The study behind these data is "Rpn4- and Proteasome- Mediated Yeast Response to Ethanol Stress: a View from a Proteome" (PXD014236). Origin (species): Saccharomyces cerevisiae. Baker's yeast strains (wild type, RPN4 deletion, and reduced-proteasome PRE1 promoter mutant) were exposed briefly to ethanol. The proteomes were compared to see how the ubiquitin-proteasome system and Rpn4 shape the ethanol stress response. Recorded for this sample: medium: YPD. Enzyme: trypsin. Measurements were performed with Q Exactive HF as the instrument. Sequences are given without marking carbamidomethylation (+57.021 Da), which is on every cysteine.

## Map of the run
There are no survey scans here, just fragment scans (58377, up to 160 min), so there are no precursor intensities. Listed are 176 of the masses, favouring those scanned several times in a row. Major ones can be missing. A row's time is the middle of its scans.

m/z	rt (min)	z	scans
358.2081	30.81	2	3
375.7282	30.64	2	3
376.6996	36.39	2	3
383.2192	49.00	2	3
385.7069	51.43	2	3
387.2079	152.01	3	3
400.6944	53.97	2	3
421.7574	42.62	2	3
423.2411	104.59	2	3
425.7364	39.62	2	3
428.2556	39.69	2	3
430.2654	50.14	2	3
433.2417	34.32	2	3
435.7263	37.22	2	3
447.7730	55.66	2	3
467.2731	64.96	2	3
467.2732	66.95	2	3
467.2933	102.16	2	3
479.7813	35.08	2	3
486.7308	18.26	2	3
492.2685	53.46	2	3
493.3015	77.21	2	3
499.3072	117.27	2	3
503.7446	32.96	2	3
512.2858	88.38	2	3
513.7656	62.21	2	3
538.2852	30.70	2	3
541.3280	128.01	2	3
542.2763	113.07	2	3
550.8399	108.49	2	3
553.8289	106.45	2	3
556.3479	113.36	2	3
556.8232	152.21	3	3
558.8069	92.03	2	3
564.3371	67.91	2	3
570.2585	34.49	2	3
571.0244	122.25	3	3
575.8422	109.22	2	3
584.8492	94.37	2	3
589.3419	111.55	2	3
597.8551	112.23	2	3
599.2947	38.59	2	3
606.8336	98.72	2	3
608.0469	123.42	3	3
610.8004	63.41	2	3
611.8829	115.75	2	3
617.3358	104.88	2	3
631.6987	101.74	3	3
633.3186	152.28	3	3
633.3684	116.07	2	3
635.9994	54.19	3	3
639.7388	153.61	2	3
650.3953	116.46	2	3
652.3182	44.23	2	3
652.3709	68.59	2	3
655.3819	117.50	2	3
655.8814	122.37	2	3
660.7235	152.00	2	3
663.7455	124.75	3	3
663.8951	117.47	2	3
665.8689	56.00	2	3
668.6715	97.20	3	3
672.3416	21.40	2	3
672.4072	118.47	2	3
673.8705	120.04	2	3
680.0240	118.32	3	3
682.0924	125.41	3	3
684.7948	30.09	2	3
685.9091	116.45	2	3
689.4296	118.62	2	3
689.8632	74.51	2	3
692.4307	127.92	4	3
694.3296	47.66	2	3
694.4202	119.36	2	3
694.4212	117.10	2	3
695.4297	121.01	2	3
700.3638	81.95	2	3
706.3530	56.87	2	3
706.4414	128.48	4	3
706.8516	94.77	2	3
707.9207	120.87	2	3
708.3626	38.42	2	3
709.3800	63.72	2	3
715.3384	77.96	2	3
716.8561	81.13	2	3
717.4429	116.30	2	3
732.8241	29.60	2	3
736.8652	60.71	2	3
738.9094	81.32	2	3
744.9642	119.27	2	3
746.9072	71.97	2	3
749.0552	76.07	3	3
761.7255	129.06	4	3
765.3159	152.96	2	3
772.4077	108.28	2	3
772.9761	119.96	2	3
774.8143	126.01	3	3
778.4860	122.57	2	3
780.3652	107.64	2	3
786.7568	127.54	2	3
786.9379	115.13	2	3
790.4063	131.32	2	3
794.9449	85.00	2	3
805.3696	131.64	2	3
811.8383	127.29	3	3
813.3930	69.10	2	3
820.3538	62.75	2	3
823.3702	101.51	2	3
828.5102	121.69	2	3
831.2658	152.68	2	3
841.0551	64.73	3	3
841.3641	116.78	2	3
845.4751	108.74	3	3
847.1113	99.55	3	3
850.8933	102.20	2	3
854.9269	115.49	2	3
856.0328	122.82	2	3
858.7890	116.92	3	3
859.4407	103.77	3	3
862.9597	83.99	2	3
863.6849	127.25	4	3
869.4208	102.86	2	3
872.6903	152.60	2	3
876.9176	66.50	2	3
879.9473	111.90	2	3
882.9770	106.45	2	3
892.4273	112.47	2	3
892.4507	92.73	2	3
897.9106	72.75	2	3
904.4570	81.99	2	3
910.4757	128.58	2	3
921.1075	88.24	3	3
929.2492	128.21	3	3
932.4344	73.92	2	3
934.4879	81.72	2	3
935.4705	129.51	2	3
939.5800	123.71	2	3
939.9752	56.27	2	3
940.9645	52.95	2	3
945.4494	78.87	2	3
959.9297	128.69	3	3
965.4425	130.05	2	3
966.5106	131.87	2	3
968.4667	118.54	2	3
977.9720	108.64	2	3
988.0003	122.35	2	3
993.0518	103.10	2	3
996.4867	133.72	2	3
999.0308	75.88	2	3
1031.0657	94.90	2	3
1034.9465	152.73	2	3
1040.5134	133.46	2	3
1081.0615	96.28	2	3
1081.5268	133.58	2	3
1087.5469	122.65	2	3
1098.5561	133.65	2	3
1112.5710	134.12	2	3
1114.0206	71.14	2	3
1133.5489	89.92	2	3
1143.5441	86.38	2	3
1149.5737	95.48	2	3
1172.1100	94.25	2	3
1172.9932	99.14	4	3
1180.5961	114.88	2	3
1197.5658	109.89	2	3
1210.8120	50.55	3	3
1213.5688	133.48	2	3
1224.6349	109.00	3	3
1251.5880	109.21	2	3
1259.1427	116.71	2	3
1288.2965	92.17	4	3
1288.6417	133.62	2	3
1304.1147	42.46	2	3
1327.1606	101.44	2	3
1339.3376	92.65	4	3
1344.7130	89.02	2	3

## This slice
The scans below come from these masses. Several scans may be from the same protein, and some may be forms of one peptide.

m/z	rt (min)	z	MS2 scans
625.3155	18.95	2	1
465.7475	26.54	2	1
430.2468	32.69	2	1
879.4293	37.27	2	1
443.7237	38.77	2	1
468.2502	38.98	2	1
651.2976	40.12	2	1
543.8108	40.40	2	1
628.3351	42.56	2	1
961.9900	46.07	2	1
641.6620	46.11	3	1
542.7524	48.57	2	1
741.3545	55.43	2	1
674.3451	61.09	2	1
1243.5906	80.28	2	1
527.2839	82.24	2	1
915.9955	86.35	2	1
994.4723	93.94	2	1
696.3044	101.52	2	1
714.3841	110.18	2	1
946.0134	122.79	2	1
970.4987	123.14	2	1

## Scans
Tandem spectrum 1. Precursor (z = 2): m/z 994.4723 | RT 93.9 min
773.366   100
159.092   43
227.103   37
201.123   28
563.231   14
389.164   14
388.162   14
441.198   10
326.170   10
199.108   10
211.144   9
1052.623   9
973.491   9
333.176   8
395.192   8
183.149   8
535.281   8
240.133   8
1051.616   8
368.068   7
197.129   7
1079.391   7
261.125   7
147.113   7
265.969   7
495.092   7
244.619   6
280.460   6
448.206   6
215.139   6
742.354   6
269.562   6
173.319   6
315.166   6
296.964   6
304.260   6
Top hit: DIDENSDLLSIPIDDEGK (confidence 90%)
Assignments: 147.113 [y1] | 183.149 [internal-IP-CO] | 201.123 [a2] | 211.144 [internal-IP] | 315.166 [y3-H2O] | 326.170 [internal-PID] | 333.176 [y3] | 441.198 [internal-PIDD] | 448.206 [y4] | 535.281 [y10-NH3^2+] | 563.231 [y5] | 773.366 [y7] | 973.491 [y9]

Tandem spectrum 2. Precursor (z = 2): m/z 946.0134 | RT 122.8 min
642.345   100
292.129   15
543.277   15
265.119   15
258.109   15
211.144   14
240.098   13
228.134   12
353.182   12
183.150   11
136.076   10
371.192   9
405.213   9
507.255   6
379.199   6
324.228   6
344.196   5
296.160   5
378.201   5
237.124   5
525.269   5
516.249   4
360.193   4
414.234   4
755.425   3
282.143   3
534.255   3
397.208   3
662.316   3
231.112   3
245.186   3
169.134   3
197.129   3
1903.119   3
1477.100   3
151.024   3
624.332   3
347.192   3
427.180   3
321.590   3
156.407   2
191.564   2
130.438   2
Top hit: EQIYQIFTLLPPTTQV (confidence 90%)
Assignments: 136.076 [Imm-Y] | 183.150 [internal-LP-CO] | 211.144 [internal-LP] | 228.134 [y2-H2O] | 240.098 [b2-H2O] | 258.109 [b2] | 292.129 [internal-YQ] | 296.160 [internal-PPT] | 324.228 [internal-LLP] | 347.192 [y3] | 353.182 [b3-H2O] | 371.192 [b3] | 397.208 [internal-PPTT] | 405.213 [internal-QIY] | 516.249 [b4-H2O] | 525.269 [internal-PPTTQ] | 534.255 [b4] | 624.332 [y6-H2O] | 642.345 [y6] | 662.316 [b5] | 755.425 [y7]

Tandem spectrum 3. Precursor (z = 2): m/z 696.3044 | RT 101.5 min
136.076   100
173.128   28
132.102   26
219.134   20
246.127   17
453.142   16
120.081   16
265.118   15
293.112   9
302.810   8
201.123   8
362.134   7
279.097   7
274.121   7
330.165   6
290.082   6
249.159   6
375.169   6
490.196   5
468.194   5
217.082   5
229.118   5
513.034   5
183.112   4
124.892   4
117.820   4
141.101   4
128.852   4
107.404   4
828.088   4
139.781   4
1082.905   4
Top hit: YECLTDLYDSI (confidence 60%)
Assignments: 132.102 [y1] | 136.076 [Imm-Y] | 201.123 [y2-H2O] | 217.082 [internal-TD] | 219.134 [y2] | 229.118 [internal-DL] | 246.127 [internal-CL-CO] | 265.118 [a2] | 274.121 [internal-CL] | 279.097 [internal-YD] | 290.082 [internal-EC] | 293.112 [b2] | 330.165 [internal-LTD] | 375.169 [internal-CLT] | 453.142 [b3] | 490.196 [internal-CLTD]

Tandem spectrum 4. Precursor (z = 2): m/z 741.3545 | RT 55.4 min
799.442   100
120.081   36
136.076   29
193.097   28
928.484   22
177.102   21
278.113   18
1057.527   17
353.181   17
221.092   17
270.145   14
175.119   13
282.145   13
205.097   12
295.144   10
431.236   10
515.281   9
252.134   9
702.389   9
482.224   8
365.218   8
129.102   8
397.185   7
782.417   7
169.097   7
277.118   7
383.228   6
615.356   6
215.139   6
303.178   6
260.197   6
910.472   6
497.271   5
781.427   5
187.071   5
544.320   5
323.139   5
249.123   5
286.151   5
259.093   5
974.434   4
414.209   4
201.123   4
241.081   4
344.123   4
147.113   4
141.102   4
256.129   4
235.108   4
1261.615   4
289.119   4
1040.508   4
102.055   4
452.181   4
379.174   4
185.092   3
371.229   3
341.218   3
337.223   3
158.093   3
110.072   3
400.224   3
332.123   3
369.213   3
Top hit: GYGFEEPSAIQQR (confidence 99%)
Assignments: 102.055 [Imm-E] | 120.081 [Imm-F] | 136.076 [Imm-Y] | 158.093 [y1-NH3] | 175.119 [y1] | 177.102 [internal-GF-CO] | 185.092 [internal-PS] | 193.097 [a2] | 205.097 [internal-GF] | 221.092 [b2] | 241.081 [internal-EE-H2O] | 249.123 [internal-FE-CO] | 256.129 [internal-PSA] | 259.093 [internal-EE] | 277.118 [internal-FE] | 278.113 [b3] | 286.151 [y2-NH3] | 303.178 [y2] | 369.213 [internal-PSAI] | 400.224 [y7^2+] | 414.209 [y3-NH3] | 431.236 [y3] | 497.271 [internal-PSAIQ] | 544.320 [y4] | 615.356 [y5] | 702.389 [y6] | 781.427 [y7-H2O] | 782.417 [y7-NH3] | 799.442 [y7] | 910.472 [y8-H2O] | 928.484 [y8] | 1040.508 [y9-NH3] | 1057.527 [y9] | 1261.615 [y11]

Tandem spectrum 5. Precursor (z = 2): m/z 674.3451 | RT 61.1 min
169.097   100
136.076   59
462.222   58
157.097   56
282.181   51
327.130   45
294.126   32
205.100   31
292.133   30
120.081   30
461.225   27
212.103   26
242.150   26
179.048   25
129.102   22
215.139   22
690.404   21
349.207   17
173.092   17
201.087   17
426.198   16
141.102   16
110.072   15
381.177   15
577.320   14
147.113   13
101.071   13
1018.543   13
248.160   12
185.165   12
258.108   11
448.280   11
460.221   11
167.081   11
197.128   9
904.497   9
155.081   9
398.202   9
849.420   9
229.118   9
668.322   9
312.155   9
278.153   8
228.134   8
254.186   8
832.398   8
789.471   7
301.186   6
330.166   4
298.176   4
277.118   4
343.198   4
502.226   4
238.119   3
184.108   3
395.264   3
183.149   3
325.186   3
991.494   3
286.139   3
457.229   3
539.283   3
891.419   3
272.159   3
Top hit: TMPNDVLEVTTK (confidence 90%)
Assignments: 129.102 [y1-H2O] | 147.113 [y1] | 205.100 [a2] | 248.160 [y2] | 349.207 [y3] | 448.280 [y4] | 577.320 [y5] | 690.404 [y6] | 789.471 [y7] | 904.497 [y8] | 1018.543 [y9]

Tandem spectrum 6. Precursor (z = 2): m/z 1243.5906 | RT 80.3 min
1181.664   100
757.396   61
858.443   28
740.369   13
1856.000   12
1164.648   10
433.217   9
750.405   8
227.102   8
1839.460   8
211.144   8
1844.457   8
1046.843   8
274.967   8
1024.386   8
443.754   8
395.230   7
Top hit: NDGNTSASDTDNIPLLTPINSGNR (confidence 60%)
Assignments: 211.144 [internal-IP] | 433.217 [y4] | 740.369 [y7-NH3] | 757.396 [y7] | 858.443 [y8] | 1164.648 [y11-NH3] | 1181.664 [y11]

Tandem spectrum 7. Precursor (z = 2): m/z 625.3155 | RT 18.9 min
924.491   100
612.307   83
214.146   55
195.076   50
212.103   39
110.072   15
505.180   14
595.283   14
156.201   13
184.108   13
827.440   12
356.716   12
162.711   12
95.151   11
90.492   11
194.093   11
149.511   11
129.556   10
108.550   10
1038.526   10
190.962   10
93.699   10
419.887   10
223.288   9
Top hit: NPNPSKPRPNE (confidence 80%)
Assignments: 184.108 [a2] | 194.093 [b2-H2O] | 195.076 [b2-NH3] | 212.103 [b2] | 595.283 [y5-NH3] | 612.307 [y5] | 827.440 [y7] | 924.491 [y8] | 1038.526 [y9]

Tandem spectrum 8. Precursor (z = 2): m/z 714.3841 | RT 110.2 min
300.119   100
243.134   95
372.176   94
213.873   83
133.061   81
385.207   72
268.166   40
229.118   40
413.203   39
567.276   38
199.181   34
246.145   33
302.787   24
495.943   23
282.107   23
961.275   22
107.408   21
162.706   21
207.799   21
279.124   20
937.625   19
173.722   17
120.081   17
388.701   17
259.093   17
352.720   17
Top hit: IEELPSDIATLLN (confidence 75%)
Assignments: 133.061 [y1] | 229.118 [y2-NH3] | 243.134 [b2] | 246.145 [y2] | 282.107 [internal-PSD-H2O] | 300.119 [internal-PSD] | 372.176 [b3] | 413.203 [internal-LPSD]

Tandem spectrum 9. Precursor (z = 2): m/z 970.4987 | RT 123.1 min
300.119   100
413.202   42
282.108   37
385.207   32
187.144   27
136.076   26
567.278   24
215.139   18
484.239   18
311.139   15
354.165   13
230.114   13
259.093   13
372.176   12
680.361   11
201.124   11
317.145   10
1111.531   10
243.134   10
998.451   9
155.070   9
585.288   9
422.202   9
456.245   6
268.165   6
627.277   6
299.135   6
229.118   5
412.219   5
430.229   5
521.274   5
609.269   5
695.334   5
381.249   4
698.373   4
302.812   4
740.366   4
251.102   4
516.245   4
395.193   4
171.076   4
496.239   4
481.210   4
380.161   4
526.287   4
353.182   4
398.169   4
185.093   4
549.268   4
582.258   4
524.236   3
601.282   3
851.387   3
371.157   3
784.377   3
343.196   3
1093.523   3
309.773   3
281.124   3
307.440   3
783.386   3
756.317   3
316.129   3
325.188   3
Top hit: FYSTQIEELPSDIATLL (confidence 85%)
Assignments: 136.076 [Imm-Y] | 311.139 [b2] | 380.161 [b3-H2O] | 398.169 [b3] | 481.210 [b4-H2O] | 609.269 [b5-H2O] | 627.277 [b5] | 740.366 [b6] | 851.387 [b7-H2O] | 998.451 [b8] | 1093.523 [b9-H2O] | 1111.531 [b9]

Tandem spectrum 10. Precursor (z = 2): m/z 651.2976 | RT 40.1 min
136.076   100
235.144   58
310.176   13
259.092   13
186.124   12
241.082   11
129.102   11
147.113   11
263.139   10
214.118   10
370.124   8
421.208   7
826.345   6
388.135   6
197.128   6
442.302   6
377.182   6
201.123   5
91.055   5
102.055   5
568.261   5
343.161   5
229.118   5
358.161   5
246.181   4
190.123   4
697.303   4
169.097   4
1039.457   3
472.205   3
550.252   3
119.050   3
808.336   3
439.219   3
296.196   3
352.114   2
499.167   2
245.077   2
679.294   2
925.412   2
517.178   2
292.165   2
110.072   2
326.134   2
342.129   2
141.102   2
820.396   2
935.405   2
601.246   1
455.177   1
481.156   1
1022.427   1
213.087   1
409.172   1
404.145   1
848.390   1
Top hit: YVNVEEEEYK (confidence 99%)
Assignments: 102.055 [Imm-E] | 129.102 [y1-H2O] | 136.076 [Imm-Y] | 147.113 [y1] | 186.124 [internal-VN-CO] | 201.123 [internal-VE-CO] | 214.118 [internal-VN] | 229.118 [internal-VE] | 235.144 [a2] | 241.082 [internal-EE-H2O] | 259.092 [internal-EE] | 263.139 [b2] | 292.165 [y2-H2O] | 310.176 [y2] | 343.161 [internal-NVE] | 358.161 [internal-VEE] | 370.124 [internal-EEE-H2O] | 377.182 [b3] | 388.135 [internal-EEE] | 421.208 [y3-H2O] | 439.219 [y3] | 472.205 [internal-NVEE] | 517.178 [internal-EEEE] | 550.252 [y4-H2O] | 568.261 [y4] | 679.294 [y5-H2O] | 697.303 [y5] | 808.336 [y6-H2O] | 826.345 [y6] | 925.412 [y7] | 1022.427 [y8-NH3] | 1039.457 [y8]

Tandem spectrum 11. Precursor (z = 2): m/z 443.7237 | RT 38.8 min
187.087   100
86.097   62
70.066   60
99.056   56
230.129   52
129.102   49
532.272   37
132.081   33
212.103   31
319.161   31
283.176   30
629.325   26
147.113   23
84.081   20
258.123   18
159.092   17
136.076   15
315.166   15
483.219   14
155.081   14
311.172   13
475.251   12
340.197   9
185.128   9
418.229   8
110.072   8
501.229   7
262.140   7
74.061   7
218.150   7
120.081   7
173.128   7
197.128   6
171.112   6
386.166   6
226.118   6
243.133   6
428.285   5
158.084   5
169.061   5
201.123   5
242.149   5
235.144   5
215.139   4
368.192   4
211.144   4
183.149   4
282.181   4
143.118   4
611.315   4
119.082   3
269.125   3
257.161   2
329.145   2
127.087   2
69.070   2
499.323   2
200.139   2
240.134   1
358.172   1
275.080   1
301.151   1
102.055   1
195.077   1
Top hit: AWPGGVGDK (confidence 99%)
Assignments: 70.066 [Imm-P] | 84.081 [Imm-K-NH3] | 129.102 [y1-H2O] | 147.113 [y1] | 159.092 [Imm-W] | 212.103 [internal-PGG] | 230.129 [a2] | 258.123 [b2] | 262.140 [y2] | 301.151 [y3-H2O] | 311.172 [internal-PGGV] | 315.166 [y7^2+] | 319.161 [y3] | 329.145 [internal-GVGD] | 368.192 [internal-PGGVG] | 418.229 [y4] | 475.251 [y5] | 483.219 [internal-PGGVGD] | 532.272 [y6] | 611.315 [y7-H2O] | 629.325 [y7]

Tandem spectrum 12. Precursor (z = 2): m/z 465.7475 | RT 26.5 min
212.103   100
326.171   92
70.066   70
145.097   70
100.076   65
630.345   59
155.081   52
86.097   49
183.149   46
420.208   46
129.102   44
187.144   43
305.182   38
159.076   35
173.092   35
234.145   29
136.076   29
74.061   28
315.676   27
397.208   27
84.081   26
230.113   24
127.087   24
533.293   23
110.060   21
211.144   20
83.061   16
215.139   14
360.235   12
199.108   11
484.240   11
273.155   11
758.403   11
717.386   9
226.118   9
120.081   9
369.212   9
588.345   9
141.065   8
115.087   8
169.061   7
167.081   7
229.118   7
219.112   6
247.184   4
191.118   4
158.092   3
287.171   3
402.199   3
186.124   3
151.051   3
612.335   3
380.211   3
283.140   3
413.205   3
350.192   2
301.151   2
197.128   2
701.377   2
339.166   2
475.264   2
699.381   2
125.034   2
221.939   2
Top hit: ATGAPLDASK (confidence 99%)
Assignments: 70.066 [Imm-P] | 74.061 [Imm-T] | 84.081 [Imm-K-NH3] | 86.097 [Imm-L/I] | 129.102 [y1-H2O] | 141.065 [internal-TG-H2O] | 145.097 [a2] | 155.081 [b2-H2O] | 159.076 [internal-TG] | 173.092 [b2] | 183.149 [internal-PL-CO] | 211.144 [internal-PL] | 212.103 [b3-H2O] | 226.118 [internal-GAP] | 229.118 [internal-LD] | 230.113 [b3] | 234.145 [y2] | 273.155 [a4] | 283.140 [b4-H2O] | 287.171 [y3-H2O] | 301.151 [b4] | 305.182 [y3] | 315.676 [y6^2+] | 326.171 [internal-PLD] | 397.208 [internal-APLD] | 402.199 [y4-H2O] | 420.208 [y4] | 484.240 [internal-PLDAS] | 533.293 [y5] | 612.335 [y6-H2O] | 630.345 [y6] | 701.377 [y7] | 758.403 [y8]

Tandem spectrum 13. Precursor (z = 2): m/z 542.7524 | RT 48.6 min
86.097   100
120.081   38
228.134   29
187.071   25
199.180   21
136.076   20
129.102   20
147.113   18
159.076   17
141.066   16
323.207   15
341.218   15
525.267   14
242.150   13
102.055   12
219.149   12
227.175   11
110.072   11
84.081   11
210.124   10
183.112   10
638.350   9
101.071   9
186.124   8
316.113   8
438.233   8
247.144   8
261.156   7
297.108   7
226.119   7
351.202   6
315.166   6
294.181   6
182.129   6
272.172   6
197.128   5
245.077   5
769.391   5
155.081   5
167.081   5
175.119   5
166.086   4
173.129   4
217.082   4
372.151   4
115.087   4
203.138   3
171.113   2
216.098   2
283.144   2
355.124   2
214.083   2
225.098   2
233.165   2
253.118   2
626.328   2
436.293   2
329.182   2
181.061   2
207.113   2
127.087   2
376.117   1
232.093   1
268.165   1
Top hit: ADEMLSSGFK (confidence 99%)
Assignments: 84.081 [Imm-K-NH3] | 86.097 [Imm-L/I] | 102.055 [Imm-E] | 120.081 [Imm-F] | 129.102 [y1-H2O] | 147.113 [y1] | 159.076 [a2] | 187.071 [b2] | 214.083 [internal-SSG-H2O] | 217.082 [internal-DE-CO] | 232.093 [internal-SSG] | 245.077 [internal-DE] | 294.181 [y2] | 316.113 [b3] | 351.202 [y3] | 376.117 [internal-DEM] | 438.233 [y4] | 525.267 [y5] | 638.350 [y6] | 769.391 [y7]

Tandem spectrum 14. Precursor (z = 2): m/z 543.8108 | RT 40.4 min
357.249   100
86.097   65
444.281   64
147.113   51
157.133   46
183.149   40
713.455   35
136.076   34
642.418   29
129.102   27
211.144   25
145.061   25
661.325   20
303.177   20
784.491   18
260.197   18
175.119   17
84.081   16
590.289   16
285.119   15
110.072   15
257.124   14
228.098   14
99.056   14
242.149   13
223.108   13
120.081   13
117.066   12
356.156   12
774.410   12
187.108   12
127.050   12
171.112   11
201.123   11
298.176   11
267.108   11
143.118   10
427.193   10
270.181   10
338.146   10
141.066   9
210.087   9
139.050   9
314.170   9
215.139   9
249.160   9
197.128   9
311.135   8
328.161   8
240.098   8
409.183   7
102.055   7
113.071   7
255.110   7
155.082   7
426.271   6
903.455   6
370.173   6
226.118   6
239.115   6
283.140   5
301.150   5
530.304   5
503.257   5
Top hit: GSGTAAVVSPIK (confidence 99%)
Assignments: 84.081 [Imm-K-NH3] | 86.097 [Imm-L/I] | 117.066 [a2] | 127.050 [b2-H2O] | 129.102 [y1-H2O] | 143.118 [internal-AV-CO] | 145.061 [b2] | 147.113 [y1] | 171.112 [internal-AV] | 183.149 [internal-PI-CO] | 187.108 [internal-VS] | 211.144 [internal-PI] | 242.149 [internal-AAV] | 260.197 [y2] | 270.181 [internal-AVV] | 285.119 [b4-H2O] | 298.176 [internal-SPI] | 301.150 [internal-GTAA] | 356.156 [b5-H2O] | 357.249 [y3] | 426.271 [y4-H2O] | 427.193 [b6-H2O] | 444.281 [y4] | 642.418 [y6] | 713.455 [y7] | 784.491 [y8]

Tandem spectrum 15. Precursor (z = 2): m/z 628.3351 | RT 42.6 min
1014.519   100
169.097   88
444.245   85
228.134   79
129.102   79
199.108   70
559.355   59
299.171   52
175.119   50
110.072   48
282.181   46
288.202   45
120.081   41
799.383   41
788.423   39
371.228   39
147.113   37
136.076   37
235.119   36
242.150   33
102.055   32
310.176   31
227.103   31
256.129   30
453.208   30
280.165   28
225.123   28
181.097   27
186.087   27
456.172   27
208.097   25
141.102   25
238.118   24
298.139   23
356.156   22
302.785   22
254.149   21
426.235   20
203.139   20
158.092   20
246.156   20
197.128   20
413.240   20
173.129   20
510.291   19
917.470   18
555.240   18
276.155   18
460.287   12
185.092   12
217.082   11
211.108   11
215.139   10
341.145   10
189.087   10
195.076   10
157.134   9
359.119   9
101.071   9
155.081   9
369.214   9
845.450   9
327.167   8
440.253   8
Top hit: IQPENDVITAR (confidence 99%)
Assignments: 101.071 [Imm-Q] | 102.055 [Imm-E] | 158.092 [y1-NH3] | 175.119 [y1] | 225.123 [b2-NH3] | 242.150 [b2] | 246.156 [y2] | 460.287 [y4] | 559.355 [y5] | 788.423 [y7] | 917.470 [y8] | 1014.519 [y9]

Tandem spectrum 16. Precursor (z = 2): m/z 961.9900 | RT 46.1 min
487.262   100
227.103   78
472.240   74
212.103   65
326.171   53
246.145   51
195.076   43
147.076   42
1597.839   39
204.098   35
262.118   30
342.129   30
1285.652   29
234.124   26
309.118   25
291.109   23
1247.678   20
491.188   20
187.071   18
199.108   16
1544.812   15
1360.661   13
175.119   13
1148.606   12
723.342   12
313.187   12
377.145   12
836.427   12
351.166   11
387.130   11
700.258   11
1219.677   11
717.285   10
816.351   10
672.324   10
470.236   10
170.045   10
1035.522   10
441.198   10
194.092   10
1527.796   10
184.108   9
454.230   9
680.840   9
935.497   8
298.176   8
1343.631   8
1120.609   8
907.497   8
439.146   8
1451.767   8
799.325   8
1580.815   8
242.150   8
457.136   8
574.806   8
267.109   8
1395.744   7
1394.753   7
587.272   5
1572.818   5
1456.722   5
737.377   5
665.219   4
Top hit: NPNPSKPRPNEELVFGQ (confidence 99%)
Assignments: 147.076 [y1] | 184.108 [a2] | 187.071 [y2-NH3] | 194.092 [b2-H2O] | 195.076 [b2-NH3] | 204.098 [y2] | 212.103 [b2] | 309.118 [b3-NH3] | 313.187 [internal-PSK] | 351.166 [y3] | 672.324 [b12-NH3^2+] | 680.840 [b12^2+] | 723.342 [internal-PRPNEE] | 737.377 [b13^2+] | 1285.652 [y11] | 1343.631 [b12-NH3] | 1360.661 [b12] | 1395.744 [y12-H2O] | 1456.722 [b13-NH3] | 1544.812 [a14] | 1572.818 [b14] | 1580.815 [y14-NH3] | 1597.839 [y14]

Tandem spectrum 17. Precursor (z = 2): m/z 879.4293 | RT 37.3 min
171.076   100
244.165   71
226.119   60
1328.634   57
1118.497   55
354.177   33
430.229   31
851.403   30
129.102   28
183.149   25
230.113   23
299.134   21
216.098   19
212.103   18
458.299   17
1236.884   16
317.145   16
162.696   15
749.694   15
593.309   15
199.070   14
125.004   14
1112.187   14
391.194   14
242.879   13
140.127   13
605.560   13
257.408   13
Top hit: ISQTPISNEQTEGEPK (confidence 90%)
Assignments: 129.102 [y1-H2O] | 244.165 [y2] | 299.134 [internal-SQT-H2O] | 317.145 [internal-SQT] | 430.229 [b4] | 1118.497 [y10] | 1328.634 [b12]

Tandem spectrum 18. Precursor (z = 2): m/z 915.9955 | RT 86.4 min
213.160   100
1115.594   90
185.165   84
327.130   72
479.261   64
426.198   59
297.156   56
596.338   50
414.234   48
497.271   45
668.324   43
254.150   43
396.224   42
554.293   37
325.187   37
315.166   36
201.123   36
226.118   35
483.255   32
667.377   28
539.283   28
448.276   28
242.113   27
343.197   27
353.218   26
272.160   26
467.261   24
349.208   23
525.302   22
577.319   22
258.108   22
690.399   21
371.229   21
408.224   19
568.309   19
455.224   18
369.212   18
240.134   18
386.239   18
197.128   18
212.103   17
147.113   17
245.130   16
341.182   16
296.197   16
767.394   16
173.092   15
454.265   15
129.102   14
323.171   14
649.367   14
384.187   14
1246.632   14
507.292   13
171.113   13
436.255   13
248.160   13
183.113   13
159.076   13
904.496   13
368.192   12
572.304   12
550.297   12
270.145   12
Compared with scan 5, this peptide measures about 483.30 Da heavier. Shared peaks include that scan's y1, y2, y3, y4, y5, y6 and y8.
Top hit: VLLSATMPNDVLEVTTK (confidence 99%)
Assignments: 129.102 [y1-H2O] | 147.113 [y1] | 185.165 [a2] | 213.160 [b2] | 248.160 [y2] | 254.150 [internal-LSA-H2O] | 272.160 [internal-LSA] | 327.130 [internal-PND] | 349.208 [y3] | 426.198 [internal-PNDV] | 448.276 [y4] | 539.283 [internal-PNDVL] | 577.319 [y5] | 668.324 [internal-PNDVLE] | 690.399 [y6] | 904.496 [y8] | 1115.594 [y10] | 1246.632 [y11]

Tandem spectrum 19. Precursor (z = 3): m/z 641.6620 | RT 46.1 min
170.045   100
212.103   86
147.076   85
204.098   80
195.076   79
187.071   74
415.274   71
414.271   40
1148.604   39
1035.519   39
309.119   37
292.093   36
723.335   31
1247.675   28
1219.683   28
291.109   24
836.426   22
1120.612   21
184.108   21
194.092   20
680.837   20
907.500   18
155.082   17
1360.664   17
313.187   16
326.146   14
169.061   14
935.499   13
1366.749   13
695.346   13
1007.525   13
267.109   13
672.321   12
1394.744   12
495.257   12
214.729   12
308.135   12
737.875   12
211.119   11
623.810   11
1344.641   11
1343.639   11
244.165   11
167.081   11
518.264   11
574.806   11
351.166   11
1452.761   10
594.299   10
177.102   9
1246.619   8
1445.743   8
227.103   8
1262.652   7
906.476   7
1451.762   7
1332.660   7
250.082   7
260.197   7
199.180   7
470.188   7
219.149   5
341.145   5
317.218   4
The same neutral mass as scan 16, at another charge and at about the same time. Recurring here: that scan's b2, b12, b12^2+, y1, y2 and y3.
Top hit: NPNPSKPRPNEELVFGQ (confidence 85%)
Assignments: 147.076 [y1] | 184.108 [a2] | 187.071 [y2-NH3] | 194.092 [b2-H2O] | 195.076 [b2-NH3] | 204.098 [y2] | 212.103 [b2] | 308.135 [b3-H2O] | 309.119 [b3-NH3] | 313.187 [internal-PSK] | 326.146 [b3] | 341.145 [internal-PNE] | 351.166 [y3] | 470.188 [internal-PNEE] | 594.299 [internal-PRPNE] | 672.321 [b12-NH3^2+] | 680.837 [b12^2+] | 1332.660 [a12] | 1343.639 [b12-NH3] | 1344.641 [b12-NH3 isotope] | 1360.664 [b12]

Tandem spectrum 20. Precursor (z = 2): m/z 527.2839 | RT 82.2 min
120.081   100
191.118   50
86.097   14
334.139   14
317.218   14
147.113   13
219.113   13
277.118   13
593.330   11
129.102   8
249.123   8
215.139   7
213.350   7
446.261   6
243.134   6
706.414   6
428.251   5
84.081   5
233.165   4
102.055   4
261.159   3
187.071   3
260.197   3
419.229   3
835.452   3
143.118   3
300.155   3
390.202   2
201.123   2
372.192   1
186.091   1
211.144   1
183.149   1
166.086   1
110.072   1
Top hit: AFELFEGLK (confidence 99%)
Assignments: 84.081 [Imm-K-NH3] | 86.097 [Imm-L/I] | 102.055 [Imm-E] | 120.081 [Imm-F] | 129.102 [y1-H2O] | 147.113 [y1] | 187.071 [internal-EG] | 191.118 [a2] | 215.139 [internal-EL-CO] | 219.113 [b2] | 233.165 [internal-LF-CO] | 243.134 [internal-EL] | 249.123 [internal-FE-CO] | 260.197 [y2] | 261.159 [internal-LF] | 277.118 [internal-FE] | 300.155 [internal-EGL] | 317.218 [y3] | 334.139 [internal-FEG] | 372.192 [internal-FEL-H2O] | 390.202 [internal-FEL] | 428.251 [y4-H2O] | 446.261 [y4] | 593.330 [y5] | 706.414 [y6] | 835.452 [y7]

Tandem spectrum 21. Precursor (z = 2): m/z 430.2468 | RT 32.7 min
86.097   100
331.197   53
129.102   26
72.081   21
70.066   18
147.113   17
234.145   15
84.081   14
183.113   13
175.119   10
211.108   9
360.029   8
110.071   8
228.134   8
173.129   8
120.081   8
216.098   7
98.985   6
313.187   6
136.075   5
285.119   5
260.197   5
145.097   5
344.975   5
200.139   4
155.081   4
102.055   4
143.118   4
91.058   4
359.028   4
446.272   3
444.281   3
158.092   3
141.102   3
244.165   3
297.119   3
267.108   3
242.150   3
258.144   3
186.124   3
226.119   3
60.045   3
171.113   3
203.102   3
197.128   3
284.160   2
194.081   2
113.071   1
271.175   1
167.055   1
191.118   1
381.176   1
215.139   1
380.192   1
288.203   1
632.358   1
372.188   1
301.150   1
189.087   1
Top hit: LNTSLPSK (confidence 98%)
Assignments: 60.045 [Imm-S] | 70.066 [Imm-P] | 84.081 [Imm-K-NH3] | 86.097 [Imm-L/I] | 129.102 [y1-H2O] | 147.113 [y1] | 189.087 [internal-TS] | 200.139 [a2] | 211.108 [b2-NH3] | 216.098 [internal-NT] | 228.134 [b2] | 234.145 [y2] | 313.187 [y3-H2O] | 331.197 [y3] | 444.281 [y4] | 632.358 [y6]

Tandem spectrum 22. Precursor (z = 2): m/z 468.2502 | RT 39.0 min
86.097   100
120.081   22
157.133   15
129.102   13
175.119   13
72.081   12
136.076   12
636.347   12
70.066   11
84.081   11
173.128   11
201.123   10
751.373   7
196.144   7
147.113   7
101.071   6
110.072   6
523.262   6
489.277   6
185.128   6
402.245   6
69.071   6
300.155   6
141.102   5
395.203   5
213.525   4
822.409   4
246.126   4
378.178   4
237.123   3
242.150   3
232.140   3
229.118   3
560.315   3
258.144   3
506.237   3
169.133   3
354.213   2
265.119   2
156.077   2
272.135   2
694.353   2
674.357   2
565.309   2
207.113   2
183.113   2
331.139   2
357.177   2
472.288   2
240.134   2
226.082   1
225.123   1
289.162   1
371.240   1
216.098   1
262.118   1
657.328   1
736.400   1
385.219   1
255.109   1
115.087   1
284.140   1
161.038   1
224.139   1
Top hit: IADIQYGR (confidence 99%)
Assignments: 86.097 [Imm-L/I] | 101.071 [Imm-Q] | 136.076 [Imm-Y] | 157.133 [a2] | 175.119 [y1] | 185.128 [b2] | 201.123 [internal-DI-CO] | 229.118 [internal-DI] | 232.140 [y2] | 242.150 [internal-IQ] | 300.155 [b3] | 357.177 [internal-DIQ] | 378.178 [y3-NH3] | 395.203 [y3] | 506.237 [y4-NH3] | 523.262 [y4] | 636.347 [y5] | 751.373 [y6] | 822.409 [y7]

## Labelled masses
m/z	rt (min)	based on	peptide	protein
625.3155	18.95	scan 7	NPNPSKPRPNE (uncertain)	BAT1, if the peptide is right
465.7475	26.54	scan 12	ATGAPLDASK	BAT1
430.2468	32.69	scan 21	LNTSLPSK	SRP68
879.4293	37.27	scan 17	ISQTPISNEQTEGEPK	SRP68
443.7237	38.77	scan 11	AWPGGVGDK	BAT1
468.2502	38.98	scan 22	IADIQYGR	BAT1
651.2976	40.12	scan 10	YVNVEEEEYK	TIF1
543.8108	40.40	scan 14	GSGTAAVVSPIK	BAT1
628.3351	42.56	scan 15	IQPENDVITAR	GIP3
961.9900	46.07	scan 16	NPNPSKPRPNEELVFGQ	BAT1
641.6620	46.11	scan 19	NPNPSKPRPNEELVFGQ	BAT1
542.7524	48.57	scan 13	ADEMLSSGFK	TIF1
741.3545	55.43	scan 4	GYGFEEPSAIQQR	TIF1
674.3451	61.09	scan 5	TMPNDVLEVTTK	TIF1
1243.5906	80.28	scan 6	NDGNTSASDTDNIPLLTPINSGNR (uncertain)	GIP3, if the peptide is right
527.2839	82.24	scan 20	AFELFEGLK	BAT1
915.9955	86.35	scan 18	VLLSATMPNDVLEVTTK	TIF1
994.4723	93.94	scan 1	DIDENSDLLSIPIDDEGK	MSN5
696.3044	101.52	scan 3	YECLTDLYDSI (uncertain)	TIF1, if the peptide is right
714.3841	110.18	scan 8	IEELPSDIATLLN (uncertain)	TIF1, if the peptide is right
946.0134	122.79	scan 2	EQIYQIFTLLPPTTQV	TIF1
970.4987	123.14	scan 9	FYSTQIEELPSDIATLL	TIF1

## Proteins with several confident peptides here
- Scans 2, 4, 5, 9, 10, 13 and 18: 7 peptides of ATP-dependent RNA helicase eIF4A (TIF1, P10081). These scans cover residues 39-51, 172-214, 238-247 and 378-394 of its 395 residues. Scans 3 and 8 may belong here too.
- Scans 11, 12, 14, 16, 19, 20 and 22: 6 peptides of Branched-chain-amino-acid aminotransferase, mitochondrial (BAT1, P38891). These scans cover residues 18-27, 33-49, 89-97, 210-218, 331-342 and 372-379 of its 393 residues. Scan 7 may belong here too.
- Scans 17 and 21: 2 peptides of Signal recognition particle subunit SRP68 (SRP68, P38687). These scans cover residues 363-370 and 573-588 of its 599 residues.